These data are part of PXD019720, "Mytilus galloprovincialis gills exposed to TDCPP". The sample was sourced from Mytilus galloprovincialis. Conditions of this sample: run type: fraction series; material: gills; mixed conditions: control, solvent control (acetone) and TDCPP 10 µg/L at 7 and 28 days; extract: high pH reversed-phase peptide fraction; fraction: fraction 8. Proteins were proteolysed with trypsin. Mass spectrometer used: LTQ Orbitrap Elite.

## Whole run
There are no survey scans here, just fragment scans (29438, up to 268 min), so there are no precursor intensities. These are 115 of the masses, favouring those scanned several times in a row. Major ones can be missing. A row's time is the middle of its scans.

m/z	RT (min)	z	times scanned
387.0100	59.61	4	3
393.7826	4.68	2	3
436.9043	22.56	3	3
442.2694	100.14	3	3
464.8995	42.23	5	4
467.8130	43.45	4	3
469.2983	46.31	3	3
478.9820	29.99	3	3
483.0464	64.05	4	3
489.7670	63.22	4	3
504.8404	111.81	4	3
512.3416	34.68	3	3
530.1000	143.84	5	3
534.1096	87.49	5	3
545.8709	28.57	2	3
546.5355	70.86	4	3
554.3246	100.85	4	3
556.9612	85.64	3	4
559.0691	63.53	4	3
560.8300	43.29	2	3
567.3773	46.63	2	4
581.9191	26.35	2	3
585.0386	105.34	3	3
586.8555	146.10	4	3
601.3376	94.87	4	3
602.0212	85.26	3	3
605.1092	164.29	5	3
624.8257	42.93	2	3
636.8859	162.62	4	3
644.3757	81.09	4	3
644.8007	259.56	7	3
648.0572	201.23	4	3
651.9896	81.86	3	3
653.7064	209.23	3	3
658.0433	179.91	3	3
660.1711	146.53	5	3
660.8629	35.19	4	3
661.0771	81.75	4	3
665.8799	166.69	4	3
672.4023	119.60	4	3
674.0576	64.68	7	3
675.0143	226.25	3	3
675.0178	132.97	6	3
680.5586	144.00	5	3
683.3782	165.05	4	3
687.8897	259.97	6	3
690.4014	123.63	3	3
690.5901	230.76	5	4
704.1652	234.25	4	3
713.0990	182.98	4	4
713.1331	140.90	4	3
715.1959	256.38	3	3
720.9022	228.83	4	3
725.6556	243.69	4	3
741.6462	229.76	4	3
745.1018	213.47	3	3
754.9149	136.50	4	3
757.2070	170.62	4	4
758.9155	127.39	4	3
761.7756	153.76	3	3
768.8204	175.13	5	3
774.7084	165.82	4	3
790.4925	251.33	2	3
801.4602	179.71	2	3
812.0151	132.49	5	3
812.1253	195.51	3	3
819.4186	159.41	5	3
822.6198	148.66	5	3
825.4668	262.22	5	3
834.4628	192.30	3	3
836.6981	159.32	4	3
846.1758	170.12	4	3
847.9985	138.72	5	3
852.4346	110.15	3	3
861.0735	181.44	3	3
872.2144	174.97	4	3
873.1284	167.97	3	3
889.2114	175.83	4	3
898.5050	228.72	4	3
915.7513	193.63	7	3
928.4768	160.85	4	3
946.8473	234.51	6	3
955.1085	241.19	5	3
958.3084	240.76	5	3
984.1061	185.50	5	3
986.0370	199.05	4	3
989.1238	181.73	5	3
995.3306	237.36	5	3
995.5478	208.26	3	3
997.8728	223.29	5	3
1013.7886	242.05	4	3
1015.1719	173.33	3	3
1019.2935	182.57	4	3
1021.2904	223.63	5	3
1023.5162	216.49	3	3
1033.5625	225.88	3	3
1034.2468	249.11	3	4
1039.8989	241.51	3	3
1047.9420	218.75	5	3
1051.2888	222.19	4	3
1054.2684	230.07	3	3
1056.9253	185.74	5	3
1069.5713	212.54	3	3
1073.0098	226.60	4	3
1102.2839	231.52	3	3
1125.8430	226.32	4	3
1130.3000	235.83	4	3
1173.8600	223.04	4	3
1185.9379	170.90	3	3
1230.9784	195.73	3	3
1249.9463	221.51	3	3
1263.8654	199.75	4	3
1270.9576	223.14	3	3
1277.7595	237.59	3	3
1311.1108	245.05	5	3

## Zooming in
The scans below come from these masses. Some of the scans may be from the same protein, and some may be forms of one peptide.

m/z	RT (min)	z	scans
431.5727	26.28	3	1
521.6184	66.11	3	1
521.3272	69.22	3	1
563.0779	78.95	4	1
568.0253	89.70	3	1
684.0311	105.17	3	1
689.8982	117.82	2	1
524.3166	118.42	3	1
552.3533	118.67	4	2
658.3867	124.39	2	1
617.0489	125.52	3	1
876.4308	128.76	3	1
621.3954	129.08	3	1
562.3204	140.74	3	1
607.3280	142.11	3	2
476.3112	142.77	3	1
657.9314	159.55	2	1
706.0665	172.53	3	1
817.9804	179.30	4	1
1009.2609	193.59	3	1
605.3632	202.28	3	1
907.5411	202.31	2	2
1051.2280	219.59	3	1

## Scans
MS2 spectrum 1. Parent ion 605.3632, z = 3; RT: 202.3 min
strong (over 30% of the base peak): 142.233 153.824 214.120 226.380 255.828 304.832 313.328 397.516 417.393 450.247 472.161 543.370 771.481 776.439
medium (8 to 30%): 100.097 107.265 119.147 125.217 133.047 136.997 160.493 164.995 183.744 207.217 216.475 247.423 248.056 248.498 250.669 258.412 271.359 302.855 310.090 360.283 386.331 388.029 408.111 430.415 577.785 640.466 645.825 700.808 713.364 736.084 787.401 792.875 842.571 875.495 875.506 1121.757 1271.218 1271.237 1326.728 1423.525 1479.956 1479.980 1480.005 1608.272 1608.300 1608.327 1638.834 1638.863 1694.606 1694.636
Top candidate: [+229.1629]-SLLLDPAVNLVFQR
Estimated confidence: highly likely, 90%
Peak identities:
450.247 → y3
543.370 → b3
771.481 → b5
776.439 → y6
875.506 → y7

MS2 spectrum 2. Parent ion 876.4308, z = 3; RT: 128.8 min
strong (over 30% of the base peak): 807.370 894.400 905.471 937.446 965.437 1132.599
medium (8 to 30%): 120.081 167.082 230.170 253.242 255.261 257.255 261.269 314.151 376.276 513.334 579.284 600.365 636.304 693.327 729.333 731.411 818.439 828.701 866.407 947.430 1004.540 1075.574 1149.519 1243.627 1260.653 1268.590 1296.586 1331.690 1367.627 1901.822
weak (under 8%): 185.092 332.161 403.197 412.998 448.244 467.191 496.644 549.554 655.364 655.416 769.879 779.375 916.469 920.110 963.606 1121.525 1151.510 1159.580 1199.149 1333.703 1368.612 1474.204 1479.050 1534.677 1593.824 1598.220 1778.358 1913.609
Top candidate: [+229.1629]-MSMGGNSAPSFAQGAVSSMSHK[+229.1629]
Estimated confidence: almost certain, 99%
Peak identities:
120.081 → immonium F
167.082 → internal-PS-H2O
185.092 → internal-PS
230.170 → cleaved tag
314.151 → internal-PSF-H2O
332.161 → internal-PSF
376.276 → y1
403.197 → internal-APSF
448.244 → b2
513.334 → y2
579.284 → b3
600.365 → y3
636.304 → b4
693.327 → b5
731.411 → y4
779.375 → a6
807.370 → b6
818.439 → y5
866.407 → a7
894.400 → b7
905.471 → y6
937.446 → a8
947.430 → b8-H2O
965.437 → b8
1004.540 → y7
1075.574 → y8
1121.525 → a10
1132.599 → y9
1149.519 → b10
1243.627 → y10-NH3
1260.653 → y10
1268.590 → a11
1296.586 → b11
1331.690 → y11
1367.627 → b12

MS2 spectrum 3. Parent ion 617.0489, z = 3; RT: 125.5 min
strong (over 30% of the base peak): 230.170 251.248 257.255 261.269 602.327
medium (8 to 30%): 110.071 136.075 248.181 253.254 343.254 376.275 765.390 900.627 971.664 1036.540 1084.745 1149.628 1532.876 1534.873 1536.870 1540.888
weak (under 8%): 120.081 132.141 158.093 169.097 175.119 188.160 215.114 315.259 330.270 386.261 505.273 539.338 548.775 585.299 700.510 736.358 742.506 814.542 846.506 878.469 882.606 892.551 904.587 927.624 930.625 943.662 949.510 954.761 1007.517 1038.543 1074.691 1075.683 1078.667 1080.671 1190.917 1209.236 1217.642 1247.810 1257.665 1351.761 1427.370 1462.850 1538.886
Top candidate: [+229.1629]-LK[+229.1629]LSALYPATTGR
Estimated confidence: almost certain, 99%
Peak identities:
136.075 → immonium Y
158.093 → y1-NH3
175.119 → y1
215.114 → y2-NH3
230.170 → cleaved tag
315.259 → a1
343.254 → b1
505.273 → y5
585.299 → y6-NH3
602.327 → y6
700.510 → b2
765.390 → y7
878.469 → y8
900.627 → b4
949.510 → y9
971.664 → b5
1036.540 → y10
1084.745 → b6
1149.628 → y11
1247.810 → b7

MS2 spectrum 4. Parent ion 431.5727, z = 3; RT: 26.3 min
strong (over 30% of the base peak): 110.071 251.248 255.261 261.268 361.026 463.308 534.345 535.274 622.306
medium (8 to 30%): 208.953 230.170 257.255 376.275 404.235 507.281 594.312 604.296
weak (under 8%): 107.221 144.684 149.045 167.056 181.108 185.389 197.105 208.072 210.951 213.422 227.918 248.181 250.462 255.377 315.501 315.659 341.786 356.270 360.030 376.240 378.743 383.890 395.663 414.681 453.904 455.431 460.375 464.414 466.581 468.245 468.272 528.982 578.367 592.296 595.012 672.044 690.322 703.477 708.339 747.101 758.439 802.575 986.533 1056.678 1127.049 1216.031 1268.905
Top candidate: [+229.1629]-SSMSHASK[+229.1629]
Estimated confidence: almost certain, 99%
Peak identities:
110.071 → immonium H
230.170 → cleaved tag
376.240 → a2
376.275 → y1
404.235 → b2
463.308 → y2
507.281 → a3
534.345 → y3
535.274 → b3
594.312 → a4
604.296 → b4-H2O
622.306 → b4
758.439 → y5

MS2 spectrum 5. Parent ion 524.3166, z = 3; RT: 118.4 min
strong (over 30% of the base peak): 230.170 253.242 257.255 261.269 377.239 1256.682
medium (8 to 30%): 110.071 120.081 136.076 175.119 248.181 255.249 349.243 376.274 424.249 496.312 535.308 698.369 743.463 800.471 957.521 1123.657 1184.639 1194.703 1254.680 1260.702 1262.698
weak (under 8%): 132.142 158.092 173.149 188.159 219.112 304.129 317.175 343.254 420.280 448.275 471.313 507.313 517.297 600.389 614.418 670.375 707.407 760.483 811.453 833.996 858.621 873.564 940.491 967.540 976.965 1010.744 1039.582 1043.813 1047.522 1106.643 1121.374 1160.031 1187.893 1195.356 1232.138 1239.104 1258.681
Top candidate: [+229.1629]-FASYIEK[+229.1629]VR
Estimated confidence: almost certain, 99%
Peak identities:
120.081 → immonium F
136.076 → immonium Y
158.092 → y1-NH3
175.119 → y1
230.170 → cleaved tag
349.243 → a1
377.239 → b1
420.280 → a2
448.275 → b2
507.313 → a3
517.297 → b3-H2O
535.308 → b3
600.389 → internal-IEK[+229.1629]
614.418 → y3-NH3
670.375 → a4
698.369 → b4
743.463 → y4-NH3
760.483 → y4
811.453 → b5
873.564 → y5
940.491 → b6
1106.643 → y7-NH3
1123.657 → y7
1194.703 → y8

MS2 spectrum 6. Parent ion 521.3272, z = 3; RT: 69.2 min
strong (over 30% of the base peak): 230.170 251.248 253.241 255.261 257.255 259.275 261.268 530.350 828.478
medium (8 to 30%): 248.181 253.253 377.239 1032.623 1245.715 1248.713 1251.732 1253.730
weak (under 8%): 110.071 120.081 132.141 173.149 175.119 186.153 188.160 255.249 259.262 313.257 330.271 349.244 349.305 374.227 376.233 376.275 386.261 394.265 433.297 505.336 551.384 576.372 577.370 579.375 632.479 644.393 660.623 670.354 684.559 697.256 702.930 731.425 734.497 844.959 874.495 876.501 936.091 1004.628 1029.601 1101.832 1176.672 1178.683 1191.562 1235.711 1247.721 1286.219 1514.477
Top candidate: [+229.1629]-FK[+229.1629]PSNPGK[+229.1629]
Estimated confidence: almost certain, 99%
Peak identities:
120.081 → immonium F
230.170 → cleaved tag
349.244 → a1
376.275 → y1
377.239 → b1
433.297 → y2
530.350 → y3
644.393 → y4
731.425 → y5
734.497 → b2
828.478 → y6
1004.628 → a5
1032.623 → b5

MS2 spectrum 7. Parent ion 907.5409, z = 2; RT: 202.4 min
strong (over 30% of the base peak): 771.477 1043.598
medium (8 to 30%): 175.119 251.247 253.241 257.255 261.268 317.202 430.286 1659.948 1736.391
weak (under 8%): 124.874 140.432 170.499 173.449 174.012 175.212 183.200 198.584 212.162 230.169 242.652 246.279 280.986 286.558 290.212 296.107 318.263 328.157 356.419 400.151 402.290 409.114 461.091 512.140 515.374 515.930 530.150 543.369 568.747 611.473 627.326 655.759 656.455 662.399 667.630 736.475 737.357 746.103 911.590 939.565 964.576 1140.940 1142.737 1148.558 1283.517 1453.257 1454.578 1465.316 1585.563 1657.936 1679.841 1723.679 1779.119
Top candidate: [+229.1629]-SLLLDPAVNLVFQR
Estimated confidence: almost certain, 99%
Peak identities:
175.119 → y1
230.169 → cleaved tag
317.202 → b1
402.290 → a2
430.286 → b2
515.374 → a3
543.369 → b3
656.455 → b4
662.399 → y5
771.477 → b5
939.565 → b7
1043.598 → y9

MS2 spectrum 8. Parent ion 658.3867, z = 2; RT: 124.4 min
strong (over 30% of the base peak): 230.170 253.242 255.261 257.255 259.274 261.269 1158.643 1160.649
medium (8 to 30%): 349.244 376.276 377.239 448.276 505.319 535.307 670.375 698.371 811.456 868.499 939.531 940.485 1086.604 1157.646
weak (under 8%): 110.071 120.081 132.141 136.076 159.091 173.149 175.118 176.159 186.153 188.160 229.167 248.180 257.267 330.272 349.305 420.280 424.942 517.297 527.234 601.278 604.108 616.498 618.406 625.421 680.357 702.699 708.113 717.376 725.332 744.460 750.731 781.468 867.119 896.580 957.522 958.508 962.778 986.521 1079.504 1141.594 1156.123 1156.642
Against scan 5, the neutral mass is about 255.17 Da lighter. The peaks in common include scan 5's b1, b2, b3, b4 and b5. Moved by the same mass: that scan's y4 to 505.319 (y2 here), y5 to 618.406 (y3 here), y7 to 868.499 (y5 here), y8 to 939.531 (y6 here).
Top candidate: [+229.1629]-FASYIEK[+229.1629]
Estimated confidence: almost certain, 99%
Peak identities:
120.081 → immonium F
136.076 → immonium Y
230.170 → cleaved tag
349.244 → a1
376.276 → y1
377.239 → b1
420.280 → a2
448.276 → b2
505.319 → y2
517.297 → b3-H2O
535.307 → b3
618.406 → y3
670.375 → a4
680.357 → b4-H2O
698.371 → b4
781.468 → y4
811.456 → b5
868.499 → y5
939.531 → y6

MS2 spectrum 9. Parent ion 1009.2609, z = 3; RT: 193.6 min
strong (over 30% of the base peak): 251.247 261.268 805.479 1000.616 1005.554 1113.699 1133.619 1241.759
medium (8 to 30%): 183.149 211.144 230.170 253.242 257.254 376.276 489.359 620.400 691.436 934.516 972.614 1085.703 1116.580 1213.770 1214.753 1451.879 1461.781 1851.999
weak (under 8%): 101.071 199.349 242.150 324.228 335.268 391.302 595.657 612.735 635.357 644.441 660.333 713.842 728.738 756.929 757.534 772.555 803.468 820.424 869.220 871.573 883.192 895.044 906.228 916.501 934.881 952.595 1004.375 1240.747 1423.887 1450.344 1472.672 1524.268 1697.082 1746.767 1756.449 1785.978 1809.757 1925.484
Top candidate: [+229.1629]-GK[+229.1629]LNELQPLISQLQAENAMLK[+229.1629]
Estimated confidence: almost certain, 99%
Peak identities:
101.071 → immonium Q
183.149 → internal-PL-CO
211.144 → internal-PL
230.170 → cleaved tag
242.150 → internal-LQ
324.228 → internal-PLI
376.276 → y1
489.359 → y2
620.400 → y3
644.441 → b2
691.436 → y4
757.534 → b3
805.479 → y5
871.573 → b4
916.501 → y6-H2O
934.516 → y6
1000.616 → b5
1005.554 → y7
1085.703 → a6
1113.699 → b6
1116.580 → y8-NH3
1133.619 → y8
1213.770 → a7
1241.759 → b7
1451.879 → b9
1461.781 → y11

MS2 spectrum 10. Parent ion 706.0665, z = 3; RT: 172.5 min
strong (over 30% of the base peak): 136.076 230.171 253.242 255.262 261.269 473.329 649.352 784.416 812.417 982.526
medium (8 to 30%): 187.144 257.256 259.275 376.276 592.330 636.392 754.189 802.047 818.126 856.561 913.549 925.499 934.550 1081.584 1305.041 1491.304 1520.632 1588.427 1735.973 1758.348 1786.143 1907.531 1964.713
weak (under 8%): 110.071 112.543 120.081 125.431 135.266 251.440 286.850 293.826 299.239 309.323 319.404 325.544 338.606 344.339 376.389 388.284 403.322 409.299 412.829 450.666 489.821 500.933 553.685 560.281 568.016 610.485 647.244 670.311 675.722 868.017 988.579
Top candidate: [+229.1629]-GTGFGYLGVTLGQYPK[+229.1629]
Estimated confidence: almost certain, 99%
Peak identities:
120.081 → immonium F
136.076 → immonium Y
230.171 → cleaved tag
376.276 → y1
473.329 → y2
592.330 → b4
636.392 → y3
649.352 → b5
784.416 → a6
812.417 → b6
925.499 → b7
934.550 → y6
982.526 → b8
1081.584 → b9

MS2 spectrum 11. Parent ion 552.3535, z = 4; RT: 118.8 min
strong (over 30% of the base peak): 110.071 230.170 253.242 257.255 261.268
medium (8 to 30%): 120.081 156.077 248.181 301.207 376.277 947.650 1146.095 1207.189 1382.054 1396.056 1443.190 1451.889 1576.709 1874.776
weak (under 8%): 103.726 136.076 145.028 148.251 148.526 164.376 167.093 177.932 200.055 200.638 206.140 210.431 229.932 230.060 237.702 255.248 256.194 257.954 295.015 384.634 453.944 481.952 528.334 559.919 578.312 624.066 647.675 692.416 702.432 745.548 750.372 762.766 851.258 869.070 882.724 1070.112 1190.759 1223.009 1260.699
Top candidate: [+229.1629]-AINMK[+229.1629]GWTIK[+229.1629]K[+229.1629]
Estimated confidence: about even, 60%
Peak identities:
230.170 → cleaved tag
301.207 → b1
376.277 → y1
528.334 → b3
947.650 → y4
1190.759 → y6

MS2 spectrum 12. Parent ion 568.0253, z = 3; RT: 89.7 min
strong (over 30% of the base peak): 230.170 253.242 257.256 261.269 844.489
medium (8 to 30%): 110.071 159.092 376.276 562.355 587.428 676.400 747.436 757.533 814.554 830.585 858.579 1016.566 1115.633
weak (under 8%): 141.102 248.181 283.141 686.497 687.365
Top candidate: [+229.1629]-K[+229.1629]VATPANWK[+229.1629]
Estimated confidence: almost certain, 99%
Peak identities:
159.092 → immonium W
230.170 → cleaved tag
283.141 → internal-PAN
376.276 → y1
562.355 → y2
587.428 → b1
676.400 → y3
686.497 → b2
747.436 → y4
757.533 → b3
830.585 → a4
844.489 → y5
858.579 → b4
1016.566 → y7
1115.633 → y8

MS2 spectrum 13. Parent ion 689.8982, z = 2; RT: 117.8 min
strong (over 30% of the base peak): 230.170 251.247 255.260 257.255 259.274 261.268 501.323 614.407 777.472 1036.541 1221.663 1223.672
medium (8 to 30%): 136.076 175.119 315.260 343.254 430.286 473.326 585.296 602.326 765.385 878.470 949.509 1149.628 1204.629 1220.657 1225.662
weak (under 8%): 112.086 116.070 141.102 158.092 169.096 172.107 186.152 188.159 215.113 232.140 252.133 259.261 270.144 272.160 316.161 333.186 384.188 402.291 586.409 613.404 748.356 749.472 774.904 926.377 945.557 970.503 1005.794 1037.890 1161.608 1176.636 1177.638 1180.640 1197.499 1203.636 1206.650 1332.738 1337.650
Against scan 3, this peptide measures about 470.34 Da lighter. The peaks in common include scan 3's b1, y1, y6, y7, y8, y9 and y10. Moved by the same mass: that scan's b4 to 430.286 (b2 here), b5 to 501.323 (b3 here), b6 to 614.407 (b4 here), b7 to 777.472 (b5 here).
Top candidate: [+229.1629]-LSALYPATTGR
Estimated confidence: almost certain, 99%
Peak identities:
112.086 → immonium R-NH3
136.076 → immonium Y
158.092 → y1-NH3
175.119 → y1
215.113 → y2-NH3
230.170 → cleaved tag
232.140 → y2
252.133 → internal-PAT-H2O
270.144 → internal-PAT
272.160 → internal-SAL
315.260 → a1
316.161 → y3-NH3
333.186 → y3
343.254 → b1
402.291 → a2
430.286 → b2
473.326 → a3
501.323 → b3
585.296 → y6-NH3
586.409 → a4
602.326 → y6
614.407 → b4
748.356 → y7-NH3
749.472 → a5
765.385 → y7
777.472 → b5
878.470 → y8
945.557 → b7
949.509 → y9
1036.541 → y10

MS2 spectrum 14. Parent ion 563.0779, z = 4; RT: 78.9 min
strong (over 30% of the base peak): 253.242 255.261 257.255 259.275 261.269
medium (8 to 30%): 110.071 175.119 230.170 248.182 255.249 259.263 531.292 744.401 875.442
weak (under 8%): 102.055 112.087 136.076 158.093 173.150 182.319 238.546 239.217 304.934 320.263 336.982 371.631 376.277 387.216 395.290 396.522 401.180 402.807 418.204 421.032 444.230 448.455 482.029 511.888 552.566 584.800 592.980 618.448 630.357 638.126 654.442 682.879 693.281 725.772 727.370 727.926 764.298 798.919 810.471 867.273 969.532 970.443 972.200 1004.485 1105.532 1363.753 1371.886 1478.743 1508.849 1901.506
Top candidate: [+229.1629]-AK[+229.1629]EK[+229.1629]TEMNVLNER
Estimated confidence: highly likely, 90%
Peak identities:
102.055 → immonium E
112.087 → immonium R-NH3
158.093 → y1-NH3
175.119 → y1
230.170 → cleaved tag
401.180 → y3-NH3
418.204 → y3
531.292 → y4
630.357 → y5
727.370 → y6-NH3
744.401 → y6
810.471 → b8^2
875.442 → y7
1004.485 → y8
1105.532 → y9

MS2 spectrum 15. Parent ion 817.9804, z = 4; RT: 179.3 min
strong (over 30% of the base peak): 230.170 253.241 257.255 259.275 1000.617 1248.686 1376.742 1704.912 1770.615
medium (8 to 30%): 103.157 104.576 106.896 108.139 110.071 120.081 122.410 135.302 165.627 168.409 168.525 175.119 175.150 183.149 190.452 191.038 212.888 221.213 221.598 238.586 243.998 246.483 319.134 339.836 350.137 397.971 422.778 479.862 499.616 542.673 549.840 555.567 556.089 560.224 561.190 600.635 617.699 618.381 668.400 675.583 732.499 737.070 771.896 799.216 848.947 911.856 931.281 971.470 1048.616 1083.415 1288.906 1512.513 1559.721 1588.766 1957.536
Compared with scan 9, this peptide measures about 243.13 Da heavier. The peaks in common include that scan's b5. Moved by the same mass: scan 9's y2 to 732.499 (y4 here), y5 to 1048.616 (y7 here), y7 to 1248.686 (y9 here), y8 to 1376.742 (y10 here), y11 to 1704.912 (y13 here).
Top candidate: [+229.1629]-GK[+229.1629]LNELQPLISQLQAENAMLK[+229.1629]SR
Estimated confidence: highly likely, 90%
Peak identities:
175.119 → y1
230.170 → cleaved tag
732.499 → y4
1000.617 → b5
1048.616 → y7
1248.686 → y9
1376.742 → y10
1704.912 → y13

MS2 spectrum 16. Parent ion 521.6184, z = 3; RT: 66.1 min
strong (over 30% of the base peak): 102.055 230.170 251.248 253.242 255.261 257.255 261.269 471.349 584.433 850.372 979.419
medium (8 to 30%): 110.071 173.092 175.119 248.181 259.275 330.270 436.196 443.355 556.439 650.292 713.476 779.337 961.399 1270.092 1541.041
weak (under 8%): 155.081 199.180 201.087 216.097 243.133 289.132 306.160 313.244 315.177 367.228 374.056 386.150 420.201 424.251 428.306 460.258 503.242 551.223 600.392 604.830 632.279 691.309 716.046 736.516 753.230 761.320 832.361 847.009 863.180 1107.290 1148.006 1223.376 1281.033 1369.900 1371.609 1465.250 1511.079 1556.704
Top candidate: K[+229.1629]LLEAEETNMR
Estimated confidence: almost certain, 99%
Peak identities:
102.055 → immonium E
173.092 → internal-EA-CO
175.119 → y1
201.087 → internal-EA
216.097 → internal-TN
230.170 → cleaved tag
243.133 → internal-LE
289.132 → y2-NH3
306.160 → y2
330.270 → a1
420.201 → y3
443.355 → a2
471.349 → b2
503.242 → y4-H2O
556.439 → a3
584.433 → b3
632.279 → y5-H2O
650.292 → y5
713.476 → b4
761.320 → y6-H2O
779.337 → y6
832.361 → y7-H2O
850.372 → y7
961.399 → y8-H2O
979.419 → y8

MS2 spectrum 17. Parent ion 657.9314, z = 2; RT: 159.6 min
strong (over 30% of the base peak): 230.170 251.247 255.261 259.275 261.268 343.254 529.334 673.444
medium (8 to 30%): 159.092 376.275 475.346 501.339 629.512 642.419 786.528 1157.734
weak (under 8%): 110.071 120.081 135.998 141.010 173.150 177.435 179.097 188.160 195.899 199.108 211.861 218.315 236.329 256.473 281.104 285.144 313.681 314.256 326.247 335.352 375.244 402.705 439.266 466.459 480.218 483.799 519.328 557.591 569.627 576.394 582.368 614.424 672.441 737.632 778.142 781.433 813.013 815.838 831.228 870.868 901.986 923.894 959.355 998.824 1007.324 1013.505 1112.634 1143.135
Top candidate: [+229.1629]-LWIPTVK[+229.1629]
Estimated confidence: highly likely, 85%
Peak identities:
159.092 → immonium W
230.170 → cleaved tag
343.254 → b1
376.275 → y1
475.346 → y2
501.339 → a2
529.334 → b2
576.394 → y3
614.424 → a3
642.419 → b3
673.444 → y4
786.528 → y5

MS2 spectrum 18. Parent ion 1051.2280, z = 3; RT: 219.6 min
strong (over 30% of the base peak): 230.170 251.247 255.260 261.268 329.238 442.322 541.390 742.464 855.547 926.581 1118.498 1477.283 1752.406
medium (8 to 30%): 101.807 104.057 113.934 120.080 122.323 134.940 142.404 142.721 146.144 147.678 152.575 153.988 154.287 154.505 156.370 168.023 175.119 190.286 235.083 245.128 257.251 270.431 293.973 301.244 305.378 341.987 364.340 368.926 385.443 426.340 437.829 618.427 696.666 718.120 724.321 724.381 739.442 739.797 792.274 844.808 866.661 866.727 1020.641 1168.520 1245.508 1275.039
Top candidate: [+229.1629]-VLVNSLAPFFTEEK[+229.1629]PTC[+57.0215]GFFFSR
Estimated confidence: highly likely, 90%
Peak identities:
120.080 → immonium F
175.119 → y1
230.170 → cleaved tag
301.244 → a1
329.238 → b1
442.322 → b2
541.390 → b3
742.464 → b5
855.547 → b6
926.581 → b7
1118.498 → y9

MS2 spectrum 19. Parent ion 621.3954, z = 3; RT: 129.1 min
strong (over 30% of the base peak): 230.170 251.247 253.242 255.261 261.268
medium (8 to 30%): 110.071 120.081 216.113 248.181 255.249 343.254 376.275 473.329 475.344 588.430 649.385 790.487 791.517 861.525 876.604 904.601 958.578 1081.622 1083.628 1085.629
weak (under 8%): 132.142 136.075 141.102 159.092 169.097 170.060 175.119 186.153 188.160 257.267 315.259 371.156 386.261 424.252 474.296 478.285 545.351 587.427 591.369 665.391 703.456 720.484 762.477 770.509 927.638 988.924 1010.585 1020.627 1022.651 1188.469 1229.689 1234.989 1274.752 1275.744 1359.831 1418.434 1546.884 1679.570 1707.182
Top candidate: [+229.1629]-K[+229.1629]FGIPASDLVK[+229.1629]
Estimated confidence: almost certain, 99%
Peak identities:
120.081 → immonium F
230.170 → cleaved tag
376.275 → y1
475.344 → y2
587.427 → b1
588.430 → y3
703.456 → y4
790.487 → y5
791.517 → b3
861.525 → y6
876.604 → a4
904.601 → b4
958.578 → y7
1274.752 → b8
1275.744 → y10

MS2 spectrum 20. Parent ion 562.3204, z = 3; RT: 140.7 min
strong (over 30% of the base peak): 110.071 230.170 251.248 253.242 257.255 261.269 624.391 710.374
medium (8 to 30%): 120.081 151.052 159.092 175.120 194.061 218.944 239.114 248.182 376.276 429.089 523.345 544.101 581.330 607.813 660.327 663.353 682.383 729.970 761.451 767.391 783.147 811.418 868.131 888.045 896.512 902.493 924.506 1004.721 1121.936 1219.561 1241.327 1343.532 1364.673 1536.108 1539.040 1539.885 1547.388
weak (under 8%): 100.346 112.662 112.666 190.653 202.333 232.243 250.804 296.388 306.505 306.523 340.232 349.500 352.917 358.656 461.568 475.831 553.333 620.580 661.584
Top candidate: [+229.1629]-FGFETLHTFK[+229.1629]
Estimated confidence: almost certain, 99%
Peak identities:
110.071 → immonium H
120.081 → immonium F
230.170 → cleaved tag
376.276 → y1
523.345 → y2
553.333 → a3
581.330 → b3
624.391 → y3
710.374 → b4
761.451 → y4
811.418 → b5
896.512 → a6
924.506 → b6

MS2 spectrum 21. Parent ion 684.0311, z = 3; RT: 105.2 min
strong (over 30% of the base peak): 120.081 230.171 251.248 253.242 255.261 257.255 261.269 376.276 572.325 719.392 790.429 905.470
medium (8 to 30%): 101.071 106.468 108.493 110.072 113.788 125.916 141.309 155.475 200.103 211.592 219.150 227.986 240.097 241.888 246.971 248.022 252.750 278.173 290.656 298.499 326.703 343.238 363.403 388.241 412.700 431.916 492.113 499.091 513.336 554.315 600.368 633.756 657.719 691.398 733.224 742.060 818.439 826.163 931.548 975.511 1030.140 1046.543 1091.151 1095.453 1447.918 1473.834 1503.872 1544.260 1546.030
Compared with scan 2, the neutral mass is about 577.20 Da lighter. The peaks in common include scan 2's y1, y2, y3, y5 and y6. Moved by the same mass: that scan's b8 to 388.241 (b2 here), b10 to 572.325 (b4 here), b11 to 719.392 (b5 here), b12 to 790.429 (b6 here).
Top candidate: [+229.1629]-SAPSFAQGAVSSMSHK[+229.1629]
Estimated confidence: almost certain, 99%
Peak identities:
101.071 → immonium Q
110.072 → immonium H
120.081 → immonium F
230.171 → cleaved tag
376.276 → y1
388.241 → b2
513.336 → y2
554.315 → b4-H2O
572.325 → b4
600.368 → y3
691.398 → a5
719.392 → b5
790.429 → b6
818.439 → y5
905.470 → y6
975.511 → b8
1046.543 → b9

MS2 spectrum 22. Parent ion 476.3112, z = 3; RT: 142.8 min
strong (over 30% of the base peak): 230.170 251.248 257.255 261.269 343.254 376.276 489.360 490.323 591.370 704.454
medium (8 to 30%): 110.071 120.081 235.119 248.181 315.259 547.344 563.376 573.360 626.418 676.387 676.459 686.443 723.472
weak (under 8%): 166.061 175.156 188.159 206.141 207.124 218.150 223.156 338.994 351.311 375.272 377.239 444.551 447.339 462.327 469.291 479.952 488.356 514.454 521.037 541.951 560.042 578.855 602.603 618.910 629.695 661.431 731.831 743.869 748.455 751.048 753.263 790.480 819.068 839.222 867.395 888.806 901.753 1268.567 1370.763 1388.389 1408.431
Top candidate: [+229.1629]-IFTLPHLK[+229.1629]
Estimated confidence: highly likely, 95%
Peak identities:
110.071 → immonium H
120.081 → immonium F
207.124 → internal-PH-CO
230.170 → cleaved tag
235.119 → internal-PH
315.259 → a1
343.254 → b1
376.276 → y1
462.327 → a2
489.360 → y2
490.323 → b2
563.376 → a3
573.360 → b3-H2O
591.370 → b3
626.418 → y3
676.459 → a4
686.443 → b4-H2O
704.454 → b4
723.472 → y4

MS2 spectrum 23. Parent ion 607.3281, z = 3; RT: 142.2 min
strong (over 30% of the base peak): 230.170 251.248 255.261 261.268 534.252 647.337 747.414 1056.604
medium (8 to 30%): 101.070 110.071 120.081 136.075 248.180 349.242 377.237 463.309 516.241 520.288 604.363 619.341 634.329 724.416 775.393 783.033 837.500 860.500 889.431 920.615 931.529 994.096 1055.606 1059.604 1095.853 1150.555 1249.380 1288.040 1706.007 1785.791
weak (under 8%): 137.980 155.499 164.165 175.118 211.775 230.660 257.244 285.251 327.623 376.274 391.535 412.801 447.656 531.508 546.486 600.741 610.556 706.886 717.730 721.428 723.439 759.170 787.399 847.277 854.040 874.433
Top candidate: [+229.1629]-GC[+57.0215]SLQNAILNPTFR
Estimated confidence: almost certain, 99%
Peak identities:
101.070 → immonium Q
120.081 → immonium F
175.118 → y1
230.170 → cleaved tag
516.241 → b3-H2O
520.288 → y4
534.252 → b3
619.341 → a4
634.329 → y5
647.337 → b4
747.414 → y6
775.393 → b5
860.500 → y7
889.431 → b6
931.529 → y8

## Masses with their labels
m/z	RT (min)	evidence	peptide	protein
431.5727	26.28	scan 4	[+229.1629]-SSMSHASK[+229.1629]	Uncharacterized protein (A0A8B6HIV7)
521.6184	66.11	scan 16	K[+229.1629]LLEAEETNMR	Uncharacterized protein (A0A8B6HIV7)
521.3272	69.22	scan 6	[+229.1629]-FK[+229.1629]PSNPGK[+229.1629]	Cilia-and flagella-associated protein 96 (A0A8B6CAJ7)
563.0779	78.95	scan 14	[+229.1629]-AK[+229.1629]EK[+229.1629]TEMNVLNER	Uncharacterized protein (A0A8B6HIV7)
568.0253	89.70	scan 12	[+229.1629]-K[+229.1629]VATPANWK[+229.1629]	Peroxiredoxin 6, 1-Cys peroxiredoxin (A0A8B6FA66)
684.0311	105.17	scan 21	[+229.1629]-SAPSFAQGAVSSMSHK[+229.1629]	Uncharacterized protein (A0A8B6HIV7)
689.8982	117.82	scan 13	[+229.1629]-LSALYPATTGR	Peroxiredoxin 6, 1-Cys peroxiredoxin (A0A8B6FA66)
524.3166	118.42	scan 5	[+229.1629]-FASYIEK[+229.1629]VR	Uncharacterized protein (A0A8B6HIV7)
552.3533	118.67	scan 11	[+229.1629]-AINMK[+229.1629]GWTIK[+229.1629]K[+229.1629] (uncertain)	Uncharacterized protein (A0A8B6HIV7), if the peptide is right
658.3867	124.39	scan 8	[+229.1629]-FASYIEK[+229.1629]	Uncharacterized protein (A0A8B6HIV7)
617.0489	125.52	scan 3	[+229.1629]-LK[+229.1629]LSALYPATTGR	Peroxiredoxin 6, 1-Cys peroxiredoxin (A0A8B6FA66)
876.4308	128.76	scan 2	[+229.1629]-MSMGGNSAPSFAQGAVSSMSHK[+229.1629]	Uncharacterized protein (A0A8B6HIV7)
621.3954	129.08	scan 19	[+229.1629]-K[+229.1629]FGIPASDLVK[+229.1629]	Uncharacterized protein (A0A8B6CM42)
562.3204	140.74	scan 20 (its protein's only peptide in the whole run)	[+229.1629]-FGFETLHTFK[+229.1629]	aralkylamine N-acetyltransferase (A0A8B6CE05) (rests on one peptide)
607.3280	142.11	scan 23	[+229.1629]-GC[+57.0215]SLQNAILNPTFR	Heat shock 70kDa protein 4 (A0A8B6HQH7)
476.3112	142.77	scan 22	[+229.1629]-IFTLPHLK[+229.1629]	Lethal(2) giant larvae protein (A0A8B6C4P6)
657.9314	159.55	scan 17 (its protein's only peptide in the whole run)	[+229.1629]-LWIPTVK[+229.1629]	Centriolar protein POC1 (A0A8B6GCW0) (rests on one peptide)
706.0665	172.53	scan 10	[+229.1629]-GTGFGYLGVTLGQYPK[+229.1629]	Cilia-and flagella-associated protein 96 (A0A8B6CAJ7)
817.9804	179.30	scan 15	[+229.1629]-GK[+229.1629]LNELQPLISQLQAENAMLK[+229.1629]SR	Uncharacterized protein (A0A8B6HIV7)
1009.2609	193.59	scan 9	[+229.1629]-GK[+229.1629]LNELQPLISQLQAENAMLK[+229.1629]	Uncharacterized protein (A0A8B6HIV7)
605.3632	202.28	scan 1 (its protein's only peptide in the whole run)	[+229.1629]-SLLLDPAVNLVFQR	Pre-mRNA-splicing regulator WTAP (A0A8B6BUD6) (rests on one peptide)
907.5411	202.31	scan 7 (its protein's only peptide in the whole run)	[+229.1629]-SLLLDPAVNLVFQR	Pre-mRNA-splicing regulator WTAP (A0A8B6BUD6) (rests on one peptide)
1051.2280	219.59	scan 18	[+229.1629]-VLVNSLAPFFTEEK[+229.1629]PTC[+57.0215]GFFFSR	Uncharacterized protein (A0A8B6CM42)

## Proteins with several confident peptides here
- Scans 2, 4, 5, 8, 9, 14, 15, 16 and 21: 9 peptides of Uncharacterized protein (MGAL_10B077567, A0A8B6HIV7). These scans cover residues 48-69, 79-100, 344-366, 425-435 and 468-475 of its 590 residues. Scan 11 may belong here too.
- Scans 3, 12 and 13: 3 peptides of Peroxiredoxin 6, 1-Cys peroxiredoxin (MGAL_10B004040, A0A8B6FA66). These scans cover residues 147-159 and 178-186 of its 227 residues.
- Scans 6 and 10: 2 peptides of Cilia-and flagella-associated protein 96 (MGAL_10B061854, A0A8B6CAJ7). These scans cover residues 148-163 and 230-237 of its 311 residues.
- Scans 18 and 19: 2 peptides of Uncharacterized protein (MGAL_10B044163, A0A8B6CM42). These scans cover residues 95-117 and 125-135 of its 187 residues.